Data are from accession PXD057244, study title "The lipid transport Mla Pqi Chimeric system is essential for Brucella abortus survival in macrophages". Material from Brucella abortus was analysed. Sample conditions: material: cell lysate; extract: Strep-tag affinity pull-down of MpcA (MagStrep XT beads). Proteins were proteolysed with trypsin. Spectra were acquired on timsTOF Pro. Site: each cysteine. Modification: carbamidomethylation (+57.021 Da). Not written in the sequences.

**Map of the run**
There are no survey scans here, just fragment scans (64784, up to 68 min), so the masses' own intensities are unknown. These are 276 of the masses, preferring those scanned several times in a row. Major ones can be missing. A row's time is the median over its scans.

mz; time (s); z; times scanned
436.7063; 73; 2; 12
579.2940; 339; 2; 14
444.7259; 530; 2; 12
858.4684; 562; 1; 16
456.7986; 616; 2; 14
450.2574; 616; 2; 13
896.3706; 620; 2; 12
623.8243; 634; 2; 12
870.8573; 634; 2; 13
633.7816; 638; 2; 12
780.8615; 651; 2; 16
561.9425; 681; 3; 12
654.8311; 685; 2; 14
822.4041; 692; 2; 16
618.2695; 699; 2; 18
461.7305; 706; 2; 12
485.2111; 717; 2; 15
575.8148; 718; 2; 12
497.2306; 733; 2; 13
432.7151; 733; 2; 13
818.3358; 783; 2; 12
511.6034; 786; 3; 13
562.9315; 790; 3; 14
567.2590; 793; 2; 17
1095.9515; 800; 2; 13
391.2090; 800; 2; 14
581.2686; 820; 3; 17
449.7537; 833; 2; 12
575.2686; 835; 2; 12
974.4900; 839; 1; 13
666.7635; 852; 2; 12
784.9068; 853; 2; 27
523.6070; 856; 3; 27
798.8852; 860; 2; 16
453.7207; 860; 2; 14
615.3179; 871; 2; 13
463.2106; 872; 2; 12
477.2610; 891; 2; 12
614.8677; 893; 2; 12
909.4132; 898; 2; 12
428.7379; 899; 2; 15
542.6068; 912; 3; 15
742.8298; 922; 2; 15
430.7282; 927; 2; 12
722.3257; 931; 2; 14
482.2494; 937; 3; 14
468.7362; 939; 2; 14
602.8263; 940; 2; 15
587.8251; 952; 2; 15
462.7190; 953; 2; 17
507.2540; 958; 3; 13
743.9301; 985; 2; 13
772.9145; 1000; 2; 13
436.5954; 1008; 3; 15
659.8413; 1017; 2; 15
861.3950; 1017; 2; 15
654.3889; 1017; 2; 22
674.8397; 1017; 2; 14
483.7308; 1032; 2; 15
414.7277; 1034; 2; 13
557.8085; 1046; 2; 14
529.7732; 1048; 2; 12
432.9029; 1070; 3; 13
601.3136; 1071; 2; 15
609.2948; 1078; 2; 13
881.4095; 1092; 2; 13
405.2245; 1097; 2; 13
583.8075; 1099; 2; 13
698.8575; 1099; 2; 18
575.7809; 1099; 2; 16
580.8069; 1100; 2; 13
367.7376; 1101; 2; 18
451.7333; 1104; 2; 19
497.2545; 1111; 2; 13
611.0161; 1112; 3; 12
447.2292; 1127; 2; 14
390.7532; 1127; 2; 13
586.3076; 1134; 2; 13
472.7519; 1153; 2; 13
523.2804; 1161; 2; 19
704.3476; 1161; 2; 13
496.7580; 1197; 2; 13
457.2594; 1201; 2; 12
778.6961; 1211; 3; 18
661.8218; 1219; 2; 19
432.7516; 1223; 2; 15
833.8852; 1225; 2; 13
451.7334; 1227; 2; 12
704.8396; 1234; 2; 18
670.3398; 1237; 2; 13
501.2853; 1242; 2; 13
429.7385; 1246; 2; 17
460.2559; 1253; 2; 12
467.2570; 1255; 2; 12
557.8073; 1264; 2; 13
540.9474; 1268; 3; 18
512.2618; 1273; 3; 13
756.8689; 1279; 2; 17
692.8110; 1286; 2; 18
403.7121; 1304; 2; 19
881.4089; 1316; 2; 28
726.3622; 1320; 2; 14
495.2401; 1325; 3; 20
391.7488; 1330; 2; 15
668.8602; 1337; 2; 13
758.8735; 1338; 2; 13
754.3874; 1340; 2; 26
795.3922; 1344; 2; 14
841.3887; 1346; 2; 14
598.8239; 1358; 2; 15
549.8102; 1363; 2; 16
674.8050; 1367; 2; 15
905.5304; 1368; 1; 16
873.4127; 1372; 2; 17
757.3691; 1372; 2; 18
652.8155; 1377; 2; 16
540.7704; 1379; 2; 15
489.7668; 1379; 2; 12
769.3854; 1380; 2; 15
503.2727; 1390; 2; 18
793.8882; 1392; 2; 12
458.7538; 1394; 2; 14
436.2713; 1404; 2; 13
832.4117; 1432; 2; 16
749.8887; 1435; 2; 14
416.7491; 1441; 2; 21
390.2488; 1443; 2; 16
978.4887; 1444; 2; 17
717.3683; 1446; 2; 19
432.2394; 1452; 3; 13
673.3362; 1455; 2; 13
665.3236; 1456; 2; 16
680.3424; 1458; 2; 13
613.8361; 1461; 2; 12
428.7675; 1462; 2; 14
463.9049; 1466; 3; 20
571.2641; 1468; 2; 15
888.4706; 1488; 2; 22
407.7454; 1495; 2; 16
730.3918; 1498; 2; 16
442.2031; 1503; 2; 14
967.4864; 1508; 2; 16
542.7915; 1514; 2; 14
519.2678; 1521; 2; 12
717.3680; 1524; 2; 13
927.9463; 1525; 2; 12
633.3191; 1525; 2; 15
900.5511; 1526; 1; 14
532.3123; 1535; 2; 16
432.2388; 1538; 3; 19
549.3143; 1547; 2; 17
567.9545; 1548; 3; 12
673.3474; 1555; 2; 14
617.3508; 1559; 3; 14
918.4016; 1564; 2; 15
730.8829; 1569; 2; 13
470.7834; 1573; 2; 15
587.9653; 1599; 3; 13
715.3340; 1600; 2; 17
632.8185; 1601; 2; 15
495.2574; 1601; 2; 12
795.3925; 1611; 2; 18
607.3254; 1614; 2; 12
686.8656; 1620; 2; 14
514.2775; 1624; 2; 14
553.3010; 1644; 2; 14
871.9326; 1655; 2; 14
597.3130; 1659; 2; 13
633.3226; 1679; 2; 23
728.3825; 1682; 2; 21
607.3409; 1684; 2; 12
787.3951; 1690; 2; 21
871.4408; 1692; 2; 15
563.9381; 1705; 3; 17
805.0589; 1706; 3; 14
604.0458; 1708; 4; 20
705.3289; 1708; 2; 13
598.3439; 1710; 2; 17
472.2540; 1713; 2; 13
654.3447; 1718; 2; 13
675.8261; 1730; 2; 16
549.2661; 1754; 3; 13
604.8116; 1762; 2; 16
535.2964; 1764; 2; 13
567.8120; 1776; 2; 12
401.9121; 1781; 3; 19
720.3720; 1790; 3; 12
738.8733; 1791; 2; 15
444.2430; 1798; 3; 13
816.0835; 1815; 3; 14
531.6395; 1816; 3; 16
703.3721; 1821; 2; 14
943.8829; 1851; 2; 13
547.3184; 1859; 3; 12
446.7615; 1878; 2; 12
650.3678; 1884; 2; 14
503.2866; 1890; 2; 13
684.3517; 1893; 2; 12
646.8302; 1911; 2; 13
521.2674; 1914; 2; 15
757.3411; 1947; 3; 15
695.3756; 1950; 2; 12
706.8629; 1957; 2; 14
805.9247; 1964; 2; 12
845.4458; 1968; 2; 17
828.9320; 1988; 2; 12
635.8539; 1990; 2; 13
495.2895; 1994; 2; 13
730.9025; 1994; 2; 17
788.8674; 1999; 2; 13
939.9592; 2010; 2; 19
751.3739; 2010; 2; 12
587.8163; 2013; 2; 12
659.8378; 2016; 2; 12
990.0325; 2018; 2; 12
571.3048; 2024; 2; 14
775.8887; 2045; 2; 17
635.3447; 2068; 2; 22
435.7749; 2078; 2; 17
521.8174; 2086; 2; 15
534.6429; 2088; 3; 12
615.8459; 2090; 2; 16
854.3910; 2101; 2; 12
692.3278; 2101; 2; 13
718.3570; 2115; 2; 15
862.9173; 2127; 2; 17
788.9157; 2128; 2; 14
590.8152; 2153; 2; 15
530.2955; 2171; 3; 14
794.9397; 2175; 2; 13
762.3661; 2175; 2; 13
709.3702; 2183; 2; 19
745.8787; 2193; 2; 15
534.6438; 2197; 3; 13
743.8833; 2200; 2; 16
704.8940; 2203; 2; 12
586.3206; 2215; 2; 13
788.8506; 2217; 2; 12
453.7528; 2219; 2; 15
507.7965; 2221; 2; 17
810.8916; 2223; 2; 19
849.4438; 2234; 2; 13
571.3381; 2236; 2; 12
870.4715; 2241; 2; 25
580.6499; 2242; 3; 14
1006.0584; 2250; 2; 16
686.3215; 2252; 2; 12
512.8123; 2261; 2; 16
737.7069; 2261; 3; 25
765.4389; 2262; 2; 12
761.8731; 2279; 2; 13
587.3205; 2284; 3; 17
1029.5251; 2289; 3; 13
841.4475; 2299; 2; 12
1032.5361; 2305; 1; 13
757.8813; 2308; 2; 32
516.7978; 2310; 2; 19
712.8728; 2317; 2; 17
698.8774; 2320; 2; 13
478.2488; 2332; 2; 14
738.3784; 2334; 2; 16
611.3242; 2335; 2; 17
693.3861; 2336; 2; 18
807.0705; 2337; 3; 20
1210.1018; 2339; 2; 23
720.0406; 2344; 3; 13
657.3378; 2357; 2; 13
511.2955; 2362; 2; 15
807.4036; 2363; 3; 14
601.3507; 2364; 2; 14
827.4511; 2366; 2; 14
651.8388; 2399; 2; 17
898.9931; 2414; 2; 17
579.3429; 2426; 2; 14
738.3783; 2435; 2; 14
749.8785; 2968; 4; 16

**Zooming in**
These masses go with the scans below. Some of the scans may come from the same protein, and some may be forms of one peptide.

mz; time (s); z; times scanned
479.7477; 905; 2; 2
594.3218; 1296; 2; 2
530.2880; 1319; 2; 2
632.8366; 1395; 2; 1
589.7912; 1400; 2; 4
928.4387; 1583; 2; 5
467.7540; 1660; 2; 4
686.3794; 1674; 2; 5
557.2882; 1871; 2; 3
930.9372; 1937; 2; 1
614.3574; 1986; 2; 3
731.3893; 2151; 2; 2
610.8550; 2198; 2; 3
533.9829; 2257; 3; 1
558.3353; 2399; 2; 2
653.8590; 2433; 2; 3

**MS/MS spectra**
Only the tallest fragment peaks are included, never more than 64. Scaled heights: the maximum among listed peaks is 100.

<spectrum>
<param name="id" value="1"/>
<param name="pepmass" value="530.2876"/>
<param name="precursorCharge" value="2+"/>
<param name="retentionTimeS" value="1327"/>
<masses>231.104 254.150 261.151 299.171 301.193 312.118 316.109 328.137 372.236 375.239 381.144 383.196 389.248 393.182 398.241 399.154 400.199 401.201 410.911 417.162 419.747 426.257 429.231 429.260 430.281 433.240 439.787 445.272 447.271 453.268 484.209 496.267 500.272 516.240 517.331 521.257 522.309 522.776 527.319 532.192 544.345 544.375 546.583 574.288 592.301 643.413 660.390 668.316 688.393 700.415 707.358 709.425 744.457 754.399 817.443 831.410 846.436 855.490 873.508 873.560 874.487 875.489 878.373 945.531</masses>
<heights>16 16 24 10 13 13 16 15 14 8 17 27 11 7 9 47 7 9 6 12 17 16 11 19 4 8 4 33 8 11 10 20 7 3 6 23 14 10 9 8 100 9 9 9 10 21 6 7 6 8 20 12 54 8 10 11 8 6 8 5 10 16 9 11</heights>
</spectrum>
Peptide call: DAETVVAINK
Reliability: almost certain, 99%
Runners-up: none close
Source protein: Glycerol-3-phosphate dehydrogenase [NAD(P)+] (gpsA, Q57B06)
Explained peaks: 261.151 y2, 299.171 int(AIN), 316.109 b3, 398.241 int(VAIN), 399.154 b4-H2O, 401.201 int(AETV), 417.162 b4, 429.231 int(ETVV), 445.272 y4, 516.240 b5, 527.319 y5-NH3, 544.345 y5, 643.413 y6, 668.316 b7-H2O, 744.457 y7, 855.490 y8-H2O, 873.508 y8
Likely also present: LKEAIDLTR/2 at m/z 529.81, with 389.248 y3, 688.393 y6, 817.443 y7, 945.531 y8

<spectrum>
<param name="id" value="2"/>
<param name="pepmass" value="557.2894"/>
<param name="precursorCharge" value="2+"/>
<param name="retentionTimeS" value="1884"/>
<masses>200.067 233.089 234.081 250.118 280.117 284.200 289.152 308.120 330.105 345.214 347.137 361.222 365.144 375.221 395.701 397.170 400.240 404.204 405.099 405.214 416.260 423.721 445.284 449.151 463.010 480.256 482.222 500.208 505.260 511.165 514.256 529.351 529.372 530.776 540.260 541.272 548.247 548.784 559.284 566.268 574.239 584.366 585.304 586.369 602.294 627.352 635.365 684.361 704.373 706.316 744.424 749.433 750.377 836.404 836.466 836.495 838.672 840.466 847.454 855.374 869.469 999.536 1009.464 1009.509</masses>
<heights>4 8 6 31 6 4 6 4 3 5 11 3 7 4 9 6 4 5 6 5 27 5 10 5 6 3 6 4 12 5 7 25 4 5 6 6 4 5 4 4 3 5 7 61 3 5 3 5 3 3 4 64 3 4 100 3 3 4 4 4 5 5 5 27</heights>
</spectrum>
Peptide call: NYSYGLALGR
Reliability: almost certain, 99%
Runners-up: none close
Source protein: Glycerol-3-phosphate dehydrogenase [NAD(P)+] (gpsA, Q57B06)
Explained peaks: 250.118 a2, 347.137 b3-H2O, 365.144 b3, 375.221 y7++, 405.214 int(YGLA), 416.260 y4, 529.351 y5, 548.784 precursor-NH3++, 586.369 y6, 749.433 y7, 836.466 y8, 999.536 y9

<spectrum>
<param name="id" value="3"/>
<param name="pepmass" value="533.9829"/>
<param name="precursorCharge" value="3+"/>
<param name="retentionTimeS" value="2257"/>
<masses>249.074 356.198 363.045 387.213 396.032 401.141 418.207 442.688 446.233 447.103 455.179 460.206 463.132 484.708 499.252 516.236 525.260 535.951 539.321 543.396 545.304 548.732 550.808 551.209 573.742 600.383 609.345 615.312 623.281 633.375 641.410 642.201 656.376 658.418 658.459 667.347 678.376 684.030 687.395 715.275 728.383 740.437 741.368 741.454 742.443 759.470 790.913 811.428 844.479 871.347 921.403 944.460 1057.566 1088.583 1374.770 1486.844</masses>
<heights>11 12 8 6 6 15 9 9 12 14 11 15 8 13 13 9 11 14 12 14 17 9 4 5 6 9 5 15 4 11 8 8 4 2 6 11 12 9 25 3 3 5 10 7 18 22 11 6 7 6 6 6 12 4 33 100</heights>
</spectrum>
Peptide call: ILLRDETTDLAVLK
Reliability: highly likely, 90%
Runners-up: none close
Source protein: Serine protease (BruAb1_1212, Q57CT4)
Explained peaks: 543.396 y5, 658.418 y6, 687.395 y12++, 740.437 b6, 741.454 y7-H2O, 742.443 y7-NH3, 759.470 y7, 1057.566 b9, 1486.844 y13

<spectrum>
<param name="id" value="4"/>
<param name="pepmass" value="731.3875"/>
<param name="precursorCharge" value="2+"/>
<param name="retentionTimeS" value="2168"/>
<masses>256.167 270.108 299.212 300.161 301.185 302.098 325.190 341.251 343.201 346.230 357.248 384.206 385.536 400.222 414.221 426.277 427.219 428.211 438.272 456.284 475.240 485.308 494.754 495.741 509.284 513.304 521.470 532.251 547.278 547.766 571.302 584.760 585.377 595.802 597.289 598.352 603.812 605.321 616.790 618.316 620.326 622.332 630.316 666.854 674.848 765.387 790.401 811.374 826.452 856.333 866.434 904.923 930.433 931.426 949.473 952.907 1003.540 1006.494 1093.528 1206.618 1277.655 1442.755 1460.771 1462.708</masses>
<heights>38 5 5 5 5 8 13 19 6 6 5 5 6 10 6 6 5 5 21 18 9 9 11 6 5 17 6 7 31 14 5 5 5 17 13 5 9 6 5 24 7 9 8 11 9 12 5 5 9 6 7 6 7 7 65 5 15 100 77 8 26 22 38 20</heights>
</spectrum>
Peptide call: IAALSGPSFASDVAR
Reliability: almost certain, 99%
Runners-up: none close
Source protein: Glycerol-3-phosphate dehydrogenase [NAD(P)+] (gpsA, Q57B06)
Explained peaks: 256.167 b3, 438.272 b5-H2O, 456.284 b5, 475.240 y9++, 485.308 a6, 494.754 y10-H2O++, 513.304 b6, 547.278 y5, 603.812 y12++, 618.316 y6, 630.316 y13-H2O++, 674.848 y14++, 765.387 y7, 826.452 b9-H2O, 949.473 y9, 1006.494 y10, 1093.528 y11, 1206.618 y12, 1277.655 y13

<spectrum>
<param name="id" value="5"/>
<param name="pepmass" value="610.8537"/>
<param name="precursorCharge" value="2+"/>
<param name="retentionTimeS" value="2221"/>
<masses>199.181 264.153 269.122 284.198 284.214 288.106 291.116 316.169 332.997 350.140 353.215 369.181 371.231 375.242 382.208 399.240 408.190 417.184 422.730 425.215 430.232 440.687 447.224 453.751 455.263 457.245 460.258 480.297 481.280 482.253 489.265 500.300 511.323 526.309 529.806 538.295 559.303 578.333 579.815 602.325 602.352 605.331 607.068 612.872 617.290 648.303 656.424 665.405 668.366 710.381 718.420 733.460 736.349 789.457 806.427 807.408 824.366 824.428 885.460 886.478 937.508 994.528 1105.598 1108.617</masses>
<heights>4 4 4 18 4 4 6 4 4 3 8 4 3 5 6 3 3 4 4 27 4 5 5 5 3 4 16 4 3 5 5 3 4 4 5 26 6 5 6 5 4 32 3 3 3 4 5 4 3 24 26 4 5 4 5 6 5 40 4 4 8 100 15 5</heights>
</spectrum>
Peptide call: LIGINTAIYSR
Reliability: almost certain, 99%
Runners-up: none close
Source protein: Serine protease (BruAb1_1212, Q57CT4)
Explained peaks: 199.181 a2, 284.198 b3, 408.190 y3-NH3, 425.215 y3, 460.258 y8-H2O++, 511.323 b5, 538.295 y4, 665.405 b7-H2O, 710.381 y6, 806.427 y7-H2O, 807.408 y7-NH3, 824.428 y7, 937.508 y8, 994.528 y9

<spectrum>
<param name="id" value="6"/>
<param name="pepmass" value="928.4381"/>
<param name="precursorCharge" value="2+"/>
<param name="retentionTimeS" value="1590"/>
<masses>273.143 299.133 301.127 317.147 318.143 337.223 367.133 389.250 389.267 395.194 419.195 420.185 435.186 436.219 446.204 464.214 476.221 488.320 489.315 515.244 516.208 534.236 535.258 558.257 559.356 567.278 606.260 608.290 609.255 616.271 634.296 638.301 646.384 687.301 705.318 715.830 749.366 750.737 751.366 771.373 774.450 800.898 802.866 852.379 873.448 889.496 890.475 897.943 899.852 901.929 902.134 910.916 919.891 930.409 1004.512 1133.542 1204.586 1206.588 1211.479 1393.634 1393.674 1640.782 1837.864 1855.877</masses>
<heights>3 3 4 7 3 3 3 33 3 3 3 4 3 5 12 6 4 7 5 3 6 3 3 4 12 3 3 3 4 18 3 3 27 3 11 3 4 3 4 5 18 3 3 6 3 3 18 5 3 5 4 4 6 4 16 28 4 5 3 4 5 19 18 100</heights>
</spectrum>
Peptide call: not identified
Seems to contain ions of: SQTFSTAEDNQSAVTIR/2 at m/z 927.94, with 317.147 b3, 389.250 y3, 464.214 b4, 488.320 y4, 559.356 y5, 646.384 y6, 774.450 y7, 852.379 b8

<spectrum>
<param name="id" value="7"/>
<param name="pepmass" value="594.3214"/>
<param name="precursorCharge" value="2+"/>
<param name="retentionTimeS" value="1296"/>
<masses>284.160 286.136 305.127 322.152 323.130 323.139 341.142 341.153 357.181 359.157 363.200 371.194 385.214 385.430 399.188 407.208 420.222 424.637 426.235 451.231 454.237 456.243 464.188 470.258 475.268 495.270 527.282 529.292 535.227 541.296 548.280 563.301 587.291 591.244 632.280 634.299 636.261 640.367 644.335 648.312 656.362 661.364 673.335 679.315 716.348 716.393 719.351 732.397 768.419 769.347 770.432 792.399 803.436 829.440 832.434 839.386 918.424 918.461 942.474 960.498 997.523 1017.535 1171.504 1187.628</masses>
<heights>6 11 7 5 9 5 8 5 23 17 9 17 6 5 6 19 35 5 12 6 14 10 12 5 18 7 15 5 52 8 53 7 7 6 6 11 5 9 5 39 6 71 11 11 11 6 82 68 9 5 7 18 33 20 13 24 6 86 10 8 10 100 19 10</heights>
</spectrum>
Peptide call: AVVDAALQGSTR
Reliability: almost certain, 99%
Runners-up: none close
Source protein: Serine protease (BruAb1_1212, Q57CT4)
Explained peaks: 363.200 y3, 371.194 int(DAAL), 385.214 b4, 420.222 y4, 451.231 y9-NH3++, 456.243 b5, 527.282 b6, 548.280 y5, 640.367 b7, 644.335 y6-NH3, 661.364 y6, 732.397 y7, 768.419 b8, 803.436 y8, 918.461 y9, 1017.535 y10

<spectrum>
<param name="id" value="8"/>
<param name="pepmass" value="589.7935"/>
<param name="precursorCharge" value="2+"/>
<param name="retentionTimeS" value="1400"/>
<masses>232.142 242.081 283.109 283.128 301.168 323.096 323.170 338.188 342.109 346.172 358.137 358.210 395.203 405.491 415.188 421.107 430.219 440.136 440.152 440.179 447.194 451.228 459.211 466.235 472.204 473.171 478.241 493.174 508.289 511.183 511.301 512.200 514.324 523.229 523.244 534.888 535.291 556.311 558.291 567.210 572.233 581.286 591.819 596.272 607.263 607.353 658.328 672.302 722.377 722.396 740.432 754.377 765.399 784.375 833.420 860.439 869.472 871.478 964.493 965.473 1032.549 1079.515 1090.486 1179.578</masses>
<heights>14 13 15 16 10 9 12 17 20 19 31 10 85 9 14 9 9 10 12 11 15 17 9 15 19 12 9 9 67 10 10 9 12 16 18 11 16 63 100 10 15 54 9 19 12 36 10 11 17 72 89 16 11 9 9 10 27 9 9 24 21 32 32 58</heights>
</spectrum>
Peptide call: VDNQDVLGYR
Reliability: almost certain, 99%
Runners-up: none close
Source protein: Serine protease (BruAb1_1212, Q57CT4)
Explained peaks: 338.188 y2, 358.137 int(DNQ), 395.203 y3, 440.179 b4-NH3, 508.289 y4, 572.233 b5, 581.286 precursor-NH3++, 607.353 y5, 722.377 y6, 784.375 b7, 833.420 y7-NH3, 964.493 y8, 1079.515 y9
Likely also present: M[Oxidation]YEALPTGPGK/2 at m/z 590.29, with 358.210 y4, 440.152 b3, 511.183 b4, 556.311 y6, 740.432 y8, 869.472 y9

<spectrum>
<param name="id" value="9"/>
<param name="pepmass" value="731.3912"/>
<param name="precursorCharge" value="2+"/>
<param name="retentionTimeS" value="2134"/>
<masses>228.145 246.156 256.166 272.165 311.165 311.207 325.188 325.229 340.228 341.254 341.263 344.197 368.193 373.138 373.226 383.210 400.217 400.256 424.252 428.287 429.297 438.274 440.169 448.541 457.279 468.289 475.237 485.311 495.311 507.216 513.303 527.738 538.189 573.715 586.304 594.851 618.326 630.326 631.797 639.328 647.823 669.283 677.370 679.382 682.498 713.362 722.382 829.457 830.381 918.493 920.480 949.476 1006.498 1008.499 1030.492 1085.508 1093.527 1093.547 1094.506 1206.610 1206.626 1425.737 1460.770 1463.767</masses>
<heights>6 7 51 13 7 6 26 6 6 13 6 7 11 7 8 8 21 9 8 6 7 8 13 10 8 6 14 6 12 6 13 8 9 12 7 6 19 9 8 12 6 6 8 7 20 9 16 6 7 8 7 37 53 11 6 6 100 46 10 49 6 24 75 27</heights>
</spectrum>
The same precursor as scan 4. Recurring here: that scan's b3, b6, y6, y9, y9++, y10, y11 and y12.
Peptide call: IAALSGPSFASDVAR
Reliability: almost certain, 99%
Runners-up: none close
Source protein: Glycerol-3-phosphate dehydrogenase [NAD(P)+] (gpsA, Q57B06)
Explained peaks: 228.145 y2-H2O, 246.156 y2, 256.166 b3, 438.274 b5-H2O, 475.237 y9++, 485.311 a6, 513.303 b6, 618.326 y6, 630.326 y13-H2O++, 639.328 y13++, 679.382 b8-H2O, 722.382 precursor-H2O++, 949.476 y9, 1006.498 y10, 1093.527 y11, 1206.610 y12

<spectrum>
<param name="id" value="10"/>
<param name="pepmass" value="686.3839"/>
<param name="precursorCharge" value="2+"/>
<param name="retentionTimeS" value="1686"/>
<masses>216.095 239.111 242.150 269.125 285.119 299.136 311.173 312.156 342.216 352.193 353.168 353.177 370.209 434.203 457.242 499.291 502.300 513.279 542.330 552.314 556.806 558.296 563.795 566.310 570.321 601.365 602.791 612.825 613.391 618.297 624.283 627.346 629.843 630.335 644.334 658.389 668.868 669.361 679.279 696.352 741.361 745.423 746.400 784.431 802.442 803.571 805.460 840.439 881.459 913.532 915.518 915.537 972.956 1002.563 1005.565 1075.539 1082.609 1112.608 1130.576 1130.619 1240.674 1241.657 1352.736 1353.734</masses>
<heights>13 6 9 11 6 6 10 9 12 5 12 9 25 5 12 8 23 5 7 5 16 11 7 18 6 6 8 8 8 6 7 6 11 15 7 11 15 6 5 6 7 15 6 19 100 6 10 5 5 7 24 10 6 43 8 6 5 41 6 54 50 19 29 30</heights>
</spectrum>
Peptide call: IQQSLGSGVIVDR
Reliability: almost certain, 99%
Runners-up: none close
Source protein: Serine protease (BruAb1_1212, Q57CT4)
Explained peaks: 242.150 b2, 342.216 a3, 352.193 b3-H2O, 353.177 b3-NH3, 370.209 b3, 457.242 b4, 502.300 y4, 542.330 a5, 552.314 b5-H2O, 556.806 y11-H2O++, 570.321 b5, 601.365 y5, 627.346 b6, 629.843 y12++, 658.389 y6, 745.423 y7, 784.431 y8-H2O, 802.442 y8, 915.518 y9, 1002.563 y10, 1082.609 b11, 1112.608 y11-H2O, 1130.619 y11, 1240.674 y12-H2O, 1241.657 y12-NH3

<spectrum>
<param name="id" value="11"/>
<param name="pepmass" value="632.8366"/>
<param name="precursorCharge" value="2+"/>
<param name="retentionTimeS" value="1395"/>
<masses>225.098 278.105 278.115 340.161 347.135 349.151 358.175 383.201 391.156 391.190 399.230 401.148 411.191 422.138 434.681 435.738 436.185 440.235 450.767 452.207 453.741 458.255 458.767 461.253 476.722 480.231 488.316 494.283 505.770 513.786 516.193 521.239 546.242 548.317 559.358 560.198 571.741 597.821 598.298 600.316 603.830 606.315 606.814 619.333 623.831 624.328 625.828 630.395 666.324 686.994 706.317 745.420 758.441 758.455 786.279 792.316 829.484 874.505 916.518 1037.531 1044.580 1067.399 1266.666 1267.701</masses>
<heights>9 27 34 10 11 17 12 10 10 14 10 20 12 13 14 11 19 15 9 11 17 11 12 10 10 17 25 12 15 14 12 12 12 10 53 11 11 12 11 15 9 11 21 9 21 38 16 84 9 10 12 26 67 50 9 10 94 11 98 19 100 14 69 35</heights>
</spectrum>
Peptide call: GYGASAQAALVTR
Reliability: almost certain, 99%
Runners-up: none close
Source protein: Glycerol-3-phosphate dehydrogenase [NAD(P)+] (gpsA, Q57B06)
Explained peaks: 278.115 b3, 349.151 b4, 358.175 int(ASAQ), 436.185 b5, 458.767 y9++, 488.316 y4, 494.283 y10++, 513.786 y11-H2O++, 559.358 y5, 623.831 precursor-H2O++, 624.328 precursor-NH3++, 630.395 y6, 706.317 b8, 758.455 y7, 829.484 y8, 916.518 y9, 1044.580 y11

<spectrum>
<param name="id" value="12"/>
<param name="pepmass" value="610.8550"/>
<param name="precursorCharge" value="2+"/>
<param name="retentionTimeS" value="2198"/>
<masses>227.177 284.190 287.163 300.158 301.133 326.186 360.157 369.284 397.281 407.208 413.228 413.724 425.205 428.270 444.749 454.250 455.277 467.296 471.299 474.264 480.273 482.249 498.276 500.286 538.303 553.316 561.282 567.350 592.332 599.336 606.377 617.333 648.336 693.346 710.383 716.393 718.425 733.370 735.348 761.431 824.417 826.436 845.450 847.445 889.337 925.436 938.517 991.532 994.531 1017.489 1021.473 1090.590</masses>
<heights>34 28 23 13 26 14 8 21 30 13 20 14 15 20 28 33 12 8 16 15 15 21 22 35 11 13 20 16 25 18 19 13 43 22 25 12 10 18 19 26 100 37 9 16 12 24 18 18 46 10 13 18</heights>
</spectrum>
Same precursor as scan 5 and at about the same time. Shared peaks include that scan's y4, y6, y7 and y9.
Peptide call: LIGINTAIYSR
Reliability: highly likely, 90%
Runners-up: none close
Source protein: Serine protease (BruAb1_1212, Q57CT4)
Explained peaks: 227.177 b2, 369.284 a4, 397.281 b4, 407.208 y3-H2O, 538.303 y4, 693.346 y6-NH3, 710.383 y6, 824.417 y7, 994.531 y9, 1090.590 y10-NH3

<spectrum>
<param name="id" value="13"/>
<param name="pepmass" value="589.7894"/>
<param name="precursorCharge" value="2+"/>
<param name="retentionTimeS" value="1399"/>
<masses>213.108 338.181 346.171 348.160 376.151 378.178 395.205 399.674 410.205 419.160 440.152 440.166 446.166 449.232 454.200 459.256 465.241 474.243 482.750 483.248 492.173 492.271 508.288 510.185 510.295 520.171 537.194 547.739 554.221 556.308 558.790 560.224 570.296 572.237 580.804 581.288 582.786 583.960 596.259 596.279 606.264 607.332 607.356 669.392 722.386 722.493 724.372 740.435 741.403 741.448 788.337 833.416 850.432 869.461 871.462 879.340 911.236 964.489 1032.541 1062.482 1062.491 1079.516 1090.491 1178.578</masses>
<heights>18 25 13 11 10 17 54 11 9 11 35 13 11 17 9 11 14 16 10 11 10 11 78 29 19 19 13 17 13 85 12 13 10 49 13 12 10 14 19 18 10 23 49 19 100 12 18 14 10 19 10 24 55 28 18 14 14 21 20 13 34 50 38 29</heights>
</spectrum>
The same precursor as scan 8 and at about the same time. Shared peaks include scan 8's b5, y2, y3, y4, y5, y6, y8 and y9.
Peptide call: VDNQDVLGYR
Reliability: highly likely, 90%
Runners-up: none close
Source protein: Serine protease (BruAb1_1212, Q57CT4)
Explained peaks: 338.181 y2, 378.178 y3-NH3, 395.205 y3, 482.750 y8++, 483.248 y8++ iso1, 508.288 y4, 554.221 b5-H2O, 572.237 b5, 581.288 precursor-NH3++, 607.356 y5, 722.386 y6, 833.416 y7-NH3, 850.432 y7, 964.489 y8, 1062.482 y9-NH3, 1079.516 y9, 1178.578 precursor
Likely also present: M[Oxidation]YEALPTGPGK/2 at m/z 590.29, with 440.152 b3, 459.256 y5, 556.308 y6, 669.392 y7, 740.435 y8, 1032.541 y10

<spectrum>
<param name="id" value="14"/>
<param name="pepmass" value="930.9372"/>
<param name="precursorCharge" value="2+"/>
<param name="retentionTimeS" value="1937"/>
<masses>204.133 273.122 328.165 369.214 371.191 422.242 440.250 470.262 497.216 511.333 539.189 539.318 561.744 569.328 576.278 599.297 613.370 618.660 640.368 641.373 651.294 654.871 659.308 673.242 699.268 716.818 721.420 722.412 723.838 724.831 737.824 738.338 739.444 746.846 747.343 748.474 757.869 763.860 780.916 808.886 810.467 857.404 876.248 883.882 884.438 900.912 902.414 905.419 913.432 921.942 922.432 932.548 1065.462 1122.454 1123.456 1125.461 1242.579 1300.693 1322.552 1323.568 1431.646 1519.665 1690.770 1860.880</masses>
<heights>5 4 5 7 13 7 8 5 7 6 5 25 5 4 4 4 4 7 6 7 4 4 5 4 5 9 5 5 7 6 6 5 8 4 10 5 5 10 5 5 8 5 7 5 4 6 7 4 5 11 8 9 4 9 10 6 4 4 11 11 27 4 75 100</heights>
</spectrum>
Peptide call: GLPTAVTVACEDANTADR
Reliability: almost certain, 99%
Runners-up: none close
Source protein: Glycerol-3-phosphate dehydrogenase [NAD(P)+] (gpsA, Q57B06)
Explained peaks: 273.122 y2-NH3, 369.214 b4, 422.242 b5-H2O, 440.250 b5, 470.262 int(PTAVT), 539.318 b6, 569.328 int(PTAVTV), 576.278 y5, 640.368 b7, 721.420 b8-H2O, 737.824 y14-H2O++, 738.338 y14-NH3++, 739.444 b8, 746.846 y14++, 810.467 b9, 902.414 y17++, 921.942 precursor-H2O++, 922.432 precursor-NH3++, 1122.454 y10, 1123.456 y10 iso1, 1322.552 y12, 1690.770 y16, 1860.880 precursor

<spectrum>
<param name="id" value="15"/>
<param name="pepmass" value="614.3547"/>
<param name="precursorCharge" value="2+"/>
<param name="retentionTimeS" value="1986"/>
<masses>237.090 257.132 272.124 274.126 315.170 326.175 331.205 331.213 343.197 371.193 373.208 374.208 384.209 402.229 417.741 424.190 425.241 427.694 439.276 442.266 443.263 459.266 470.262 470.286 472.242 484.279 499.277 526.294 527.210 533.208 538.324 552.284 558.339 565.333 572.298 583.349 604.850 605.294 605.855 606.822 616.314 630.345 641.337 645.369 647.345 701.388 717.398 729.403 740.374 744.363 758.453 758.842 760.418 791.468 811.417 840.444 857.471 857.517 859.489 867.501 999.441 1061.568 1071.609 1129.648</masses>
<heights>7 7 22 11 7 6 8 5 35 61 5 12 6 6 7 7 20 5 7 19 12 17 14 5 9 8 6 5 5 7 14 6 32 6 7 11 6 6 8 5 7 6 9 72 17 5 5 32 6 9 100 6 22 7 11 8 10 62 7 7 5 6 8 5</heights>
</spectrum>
Peptide call: VGDVVLSVQGVR
Reliability: almost certain, 99%
Runners-up: none close
Source protein: Serine protease (BruAb1_1212, Q57CT4)
Explained peaks: 272.124 b3, 331.205 y3, 343.197 a4, 371.193 b4, 442.266 a5, 459.266 y4, 470.262 b5, 470.286 y9-NH3++, 558.339 y5, 565.333 b6-H2O, 583.349 b6, 605.855 precursor-NH3++, 645.369 y6, 758.453 y7, 857.517 y8, 1071.609 y10

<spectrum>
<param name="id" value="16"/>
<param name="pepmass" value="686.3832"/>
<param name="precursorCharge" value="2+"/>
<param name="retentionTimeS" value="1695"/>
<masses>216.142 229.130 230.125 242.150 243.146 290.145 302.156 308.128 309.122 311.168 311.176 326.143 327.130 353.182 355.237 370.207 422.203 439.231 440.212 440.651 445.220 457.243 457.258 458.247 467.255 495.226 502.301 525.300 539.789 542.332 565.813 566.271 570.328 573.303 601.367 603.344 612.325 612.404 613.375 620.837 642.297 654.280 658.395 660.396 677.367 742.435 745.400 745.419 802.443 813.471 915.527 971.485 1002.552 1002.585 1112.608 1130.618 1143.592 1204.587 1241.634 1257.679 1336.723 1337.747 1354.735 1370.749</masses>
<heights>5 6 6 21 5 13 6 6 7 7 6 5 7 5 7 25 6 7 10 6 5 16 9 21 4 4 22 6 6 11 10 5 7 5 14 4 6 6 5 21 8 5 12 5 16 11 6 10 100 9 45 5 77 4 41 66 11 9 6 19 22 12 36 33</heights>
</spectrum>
The same precursor as scan 10 and at about the same time. The peaks in common include scan 10's y4, y5, y6, y7, y8, y9, y10 and y11.
Peptide call: IQQSLGSGVIVDR
Reliability: almost certain, 99%
Runners-up: none close
Source protein: Serine protease (BruAb1_1212, Q57CT4)
Explained peaks: 242.150 b2, 290.145 y2, 353.182 b3-NH3, 370.207 b3, 439.231 b4-H2O, 440.212 b4-NH3, 457.243 b4, 502.301 y4, 542.332 a5, 565.813 y11++, 570.328 b5, 601.367 y5, 620.837 y12-H2O++, 658.395 y6, 677.367 precursor-H2O++, 745.419 y7, 802.443 y8, 915.527 y9, 1002.552 y10, 1112.608 y11-H2O, 1130.618 y11, 1241.634 y12-NH3

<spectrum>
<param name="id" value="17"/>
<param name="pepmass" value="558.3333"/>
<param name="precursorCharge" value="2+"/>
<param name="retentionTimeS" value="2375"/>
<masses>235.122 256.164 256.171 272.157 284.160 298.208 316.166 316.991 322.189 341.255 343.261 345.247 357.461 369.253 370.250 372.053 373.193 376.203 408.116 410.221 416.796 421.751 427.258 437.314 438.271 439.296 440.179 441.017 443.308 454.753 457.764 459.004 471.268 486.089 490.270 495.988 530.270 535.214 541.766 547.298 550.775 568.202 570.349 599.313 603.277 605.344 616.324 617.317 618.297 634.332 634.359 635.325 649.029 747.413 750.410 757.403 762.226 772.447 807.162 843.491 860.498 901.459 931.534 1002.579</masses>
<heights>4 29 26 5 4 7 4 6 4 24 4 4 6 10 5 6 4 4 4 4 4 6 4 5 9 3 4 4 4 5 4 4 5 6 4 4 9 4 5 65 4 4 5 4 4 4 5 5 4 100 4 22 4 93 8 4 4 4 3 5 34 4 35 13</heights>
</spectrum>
Peptide call: LAALLSGPAFR
Reliability: almost certain, 99%
Runners-up: none close
Source protein: Glycerol-3-phosphate dehydrogenase [NAD(P)+] (gpsA, Q57B06)
Explained peaks: 256.164 b3, 316.166 int(PAF), 322.189 y2, 341.255 a4, 369.253 b4, 376.203 y3-NH3, 421.751 y8-H2O++, 457.764 y9-NH3++, 490.270 y4, 530.270 y5-NH3, 547.298 y5, 616.324 y6-H2O, 634.332 y6, 747.413 y7, 860.498 y8, 931.534 y9, 1002.579 y10

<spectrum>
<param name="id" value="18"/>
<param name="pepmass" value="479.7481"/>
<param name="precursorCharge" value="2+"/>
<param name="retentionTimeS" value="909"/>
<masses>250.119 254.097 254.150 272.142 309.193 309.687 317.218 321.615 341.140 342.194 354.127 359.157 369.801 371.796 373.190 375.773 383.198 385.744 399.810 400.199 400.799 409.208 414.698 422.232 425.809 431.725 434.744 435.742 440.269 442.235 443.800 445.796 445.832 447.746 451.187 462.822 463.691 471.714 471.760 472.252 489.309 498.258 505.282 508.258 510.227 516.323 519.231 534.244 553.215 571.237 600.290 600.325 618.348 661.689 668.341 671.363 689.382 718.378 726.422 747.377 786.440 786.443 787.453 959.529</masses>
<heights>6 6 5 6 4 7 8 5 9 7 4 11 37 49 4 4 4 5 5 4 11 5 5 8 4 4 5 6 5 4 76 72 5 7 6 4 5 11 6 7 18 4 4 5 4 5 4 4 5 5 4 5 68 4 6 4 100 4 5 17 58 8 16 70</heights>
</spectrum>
Peptide call: DGPAETAGLK
Reliability: almost certain, 99%
Runners-up: none close
Source protein: Serine protease (BruAb1_1212, Q57CT4)
Explained peaks: 317.218 y3, 341.140 b4, 359.157 int(ETAG), 422.232 y9++, 489.309 y5, 553.215 b6-H2O, 571.237 b6, 600.325 y6-H2O, 618.348 y6, 671.363 y7-H2O, 689.382 y7, 786.440 y8

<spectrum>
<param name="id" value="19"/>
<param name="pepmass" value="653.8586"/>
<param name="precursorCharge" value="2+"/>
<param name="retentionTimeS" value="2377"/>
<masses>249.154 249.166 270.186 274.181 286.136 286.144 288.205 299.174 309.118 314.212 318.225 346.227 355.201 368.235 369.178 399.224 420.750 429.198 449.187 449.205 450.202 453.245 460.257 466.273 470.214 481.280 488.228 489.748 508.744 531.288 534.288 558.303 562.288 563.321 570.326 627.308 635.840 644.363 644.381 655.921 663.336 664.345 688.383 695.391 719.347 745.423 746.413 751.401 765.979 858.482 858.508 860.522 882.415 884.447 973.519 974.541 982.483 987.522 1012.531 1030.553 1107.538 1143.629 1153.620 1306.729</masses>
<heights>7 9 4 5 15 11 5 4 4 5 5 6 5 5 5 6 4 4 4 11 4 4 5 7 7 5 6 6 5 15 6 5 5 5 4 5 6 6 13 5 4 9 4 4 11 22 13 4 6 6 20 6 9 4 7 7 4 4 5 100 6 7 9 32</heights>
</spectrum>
Peptide call: YLGDITLADGIR
Reliability: almost certain, 99%
Runners-up: none close
Source protein: Glycerol-3-phosphate dehydrogenase [NAD(P)+] (gpsA, Q57B06)
Explained peaks: 288.205 y2, 399.224 int(LGDI), 420.750 y8-H2O++, 449.205 b4, 460.257 y4, 531.288 y5, 562.288 b5, 563.321 y11-H2O++, 644.381 y6, 663.336 b6, 745.423 y7, 858.508 y8, 973.519 y9, 1012.531 y10-H2O, 1030.553 y10, 1143.629 y11

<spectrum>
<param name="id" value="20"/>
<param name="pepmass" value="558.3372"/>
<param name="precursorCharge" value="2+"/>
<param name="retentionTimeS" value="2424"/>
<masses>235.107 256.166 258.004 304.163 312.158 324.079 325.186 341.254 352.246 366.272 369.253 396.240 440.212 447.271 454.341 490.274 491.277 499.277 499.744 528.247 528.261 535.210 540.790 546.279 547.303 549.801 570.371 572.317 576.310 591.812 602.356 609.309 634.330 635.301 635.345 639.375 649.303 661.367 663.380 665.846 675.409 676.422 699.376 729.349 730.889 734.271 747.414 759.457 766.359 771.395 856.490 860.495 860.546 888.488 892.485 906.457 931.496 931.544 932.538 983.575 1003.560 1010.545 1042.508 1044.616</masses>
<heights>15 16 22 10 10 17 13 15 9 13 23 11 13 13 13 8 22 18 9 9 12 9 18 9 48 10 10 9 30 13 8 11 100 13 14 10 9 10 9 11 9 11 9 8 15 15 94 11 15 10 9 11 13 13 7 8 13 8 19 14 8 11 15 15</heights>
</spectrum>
Same precursor as scan 17. The peaks in common include that scan's b3, b4, y4, y5, y6, y7, y8 and y9.
Peptide call: LAALLSGPAFR
Reliability: highly likely, 90%
Runners-up: none close
Source protein: Glycerol-3-phosphate dehydrogenase [NAD(P)+] (gpsA, Q57B06)
Explained peaks: 256.166 b3, 341.254 a4, 369.253 b4, 490.274 y4, 547.303 y5, 634.330 y6, 747.414 y7, 860.495 y8, 931.544 y9

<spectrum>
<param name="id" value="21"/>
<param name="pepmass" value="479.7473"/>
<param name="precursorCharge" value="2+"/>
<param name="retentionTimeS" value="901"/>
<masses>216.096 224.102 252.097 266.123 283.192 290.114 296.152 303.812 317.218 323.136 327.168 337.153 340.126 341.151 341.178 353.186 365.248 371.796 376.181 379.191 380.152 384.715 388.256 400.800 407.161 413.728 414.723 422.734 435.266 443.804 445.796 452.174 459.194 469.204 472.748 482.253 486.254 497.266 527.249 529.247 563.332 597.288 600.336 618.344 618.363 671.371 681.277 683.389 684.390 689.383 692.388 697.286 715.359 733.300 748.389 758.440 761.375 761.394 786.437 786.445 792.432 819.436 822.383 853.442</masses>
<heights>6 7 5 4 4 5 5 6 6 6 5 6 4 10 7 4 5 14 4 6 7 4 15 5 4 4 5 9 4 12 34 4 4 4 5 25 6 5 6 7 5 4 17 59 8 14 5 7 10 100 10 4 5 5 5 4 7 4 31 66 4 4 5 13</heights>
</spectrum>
The same precursor as scan 18 and at about the same time. Shared peaks include that scan's y3, y6, y7 and y8.
Peptide call: DGPAETAGLK
Reliability: almost certain, 99%
Runners-up: none close
Source protein: Serine protease (BruAb1_1212, Q57CT4)
Explained peaks: 252.097 b3-H2O, 317.218 y3, 323.136 b4-H2O, 384.715 y8-H2O++, 388.256 y4, 452.174 b5-H2O, 527.249 int(PAETAG), 600.336 y6-H2O, 618.344 y6, 671.371 y7-H2O, 689.383 y7, 786.437 y8

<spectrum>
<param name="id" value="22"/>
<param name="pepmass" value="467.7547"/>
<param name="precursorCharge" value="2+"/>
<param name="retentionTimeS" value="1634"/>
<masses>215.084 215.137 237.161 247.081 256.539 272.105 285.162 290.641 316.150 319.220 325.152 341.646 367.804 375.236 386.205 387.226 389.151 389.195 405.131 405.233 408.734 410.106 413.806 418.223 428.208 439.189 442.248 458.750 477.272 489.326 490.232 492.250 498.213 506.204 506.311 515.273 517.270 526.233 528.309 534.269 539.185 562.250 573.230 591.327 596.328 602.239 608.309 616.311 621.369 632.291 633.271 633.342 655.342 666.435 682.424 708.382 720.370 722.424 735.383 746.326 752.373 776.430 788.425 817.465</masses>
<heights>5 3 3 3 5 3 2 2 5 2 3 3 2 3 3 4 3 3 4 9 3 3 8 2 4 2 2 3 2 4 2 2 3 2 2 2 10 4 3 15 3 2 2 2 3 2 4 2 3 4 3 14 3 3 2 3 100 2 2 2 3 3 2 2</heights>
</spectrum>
Peptide call: TISVEVMR
Reliability: almost certain, 98%
Runners-up: none close
Source protein: Serine protease (BruAb1_1212, Q57CT4)
Explained peaks: 215.137 b2, 316.150 int(SVE), 405.233 y3, 458.750 precursor-H2O++, 534.269 y4, 616.311 y5-NH3, 633.342 y5, 720.370 y6

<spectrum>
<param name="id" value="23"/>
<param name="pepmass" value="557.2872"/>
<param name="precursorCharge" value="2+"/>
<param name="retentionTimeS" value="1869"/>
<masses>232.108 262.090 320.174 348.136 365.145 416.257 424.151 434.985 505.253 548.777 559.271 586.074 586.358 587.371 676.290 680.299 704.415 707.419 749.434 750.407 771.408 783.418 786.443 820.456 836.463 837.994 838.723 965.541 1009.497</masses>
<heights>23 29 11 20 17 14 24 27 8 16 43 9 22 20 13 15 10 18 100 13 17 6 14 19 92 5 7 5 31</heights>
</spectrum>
The same precursor as scan 2 and at about the same time. The peaks in common include that scan's b3, y4, y6, y7 and y8.
Peptide call: NYSYGLALGR
Reliability: highly likely, 90%
Runners-up: none close
Source protein: Glycerol-3-phosphate dehydrogenase [NAD(P)+] (gpsA, Q57B06)
Explained peaks: 365.145 b3, 416.257 y4, 548.777 precursor-NH3++, 586.358 y6, 680.299 b6-H2O, 749.434 y7, 836.463 y8

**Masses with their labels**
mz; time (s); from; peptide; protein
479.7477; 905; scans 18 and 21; DGPAETAGLK; Serine protease (Q57CT4)
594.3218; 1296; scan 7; AVVDAALQGSTR; Serine protease (Q57CT4)
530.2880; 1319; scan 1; DAETVVAINK; gpsA
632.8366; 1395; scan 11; GYGASAQAALVTR; gpsA
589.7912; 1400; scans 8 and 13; VDNQDVLGYR; Serine protease (Q57CT4)
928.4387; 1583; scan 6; no label; -
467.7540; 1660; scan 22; TISVEVMR; Serine protease (Q57CT4)
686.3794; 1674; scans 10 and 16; IQQSLGSGVIVDR; Serine protease (Q57CT4)
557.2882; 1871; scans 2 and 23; NYSYGLALGR; gpsA
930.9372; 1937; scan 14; GLPTAVTVACEDANTADR; gpsA
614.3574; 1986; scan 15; VGDVVLSVQGVR; Serine protease (Q57CT4)
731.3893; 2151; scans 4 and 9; IAALSGPSFASDVAR; gpsA
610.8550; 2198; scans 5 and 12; LIGINTAIYSR; Serine protease (Q57CT4)
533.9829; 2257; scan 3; ILLRDETTDLAVLK; Serine protease (Q57CT4)
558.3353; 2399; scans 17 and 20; LAALLSGPAFR; gpsA
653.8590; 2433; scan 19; YLGDITLADGIR; gpsA

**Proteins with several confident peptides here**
- Scans 1, 2, 4, 9, 11, 14, 17, 19, 20 and 23: 7 peptides of Glycerol-3-phosphate dehydrogenase [NAD(P)+] (gpsA, Q57B06). These scans cover residues 34-43, 50-61, 130-173, 204-216 and 255-264 of its 326 residues.
- Scans 3, 5, 7, 8, 10, 12, 13, 15, 16, 18, 21 and 22: 8 peptides of Serine protease (BruAb1_1212, Q57CT4). These scans cover residues 94-106, 137-150, 231-241, 259-270, 307-338 and 347-354 of its 474 residues.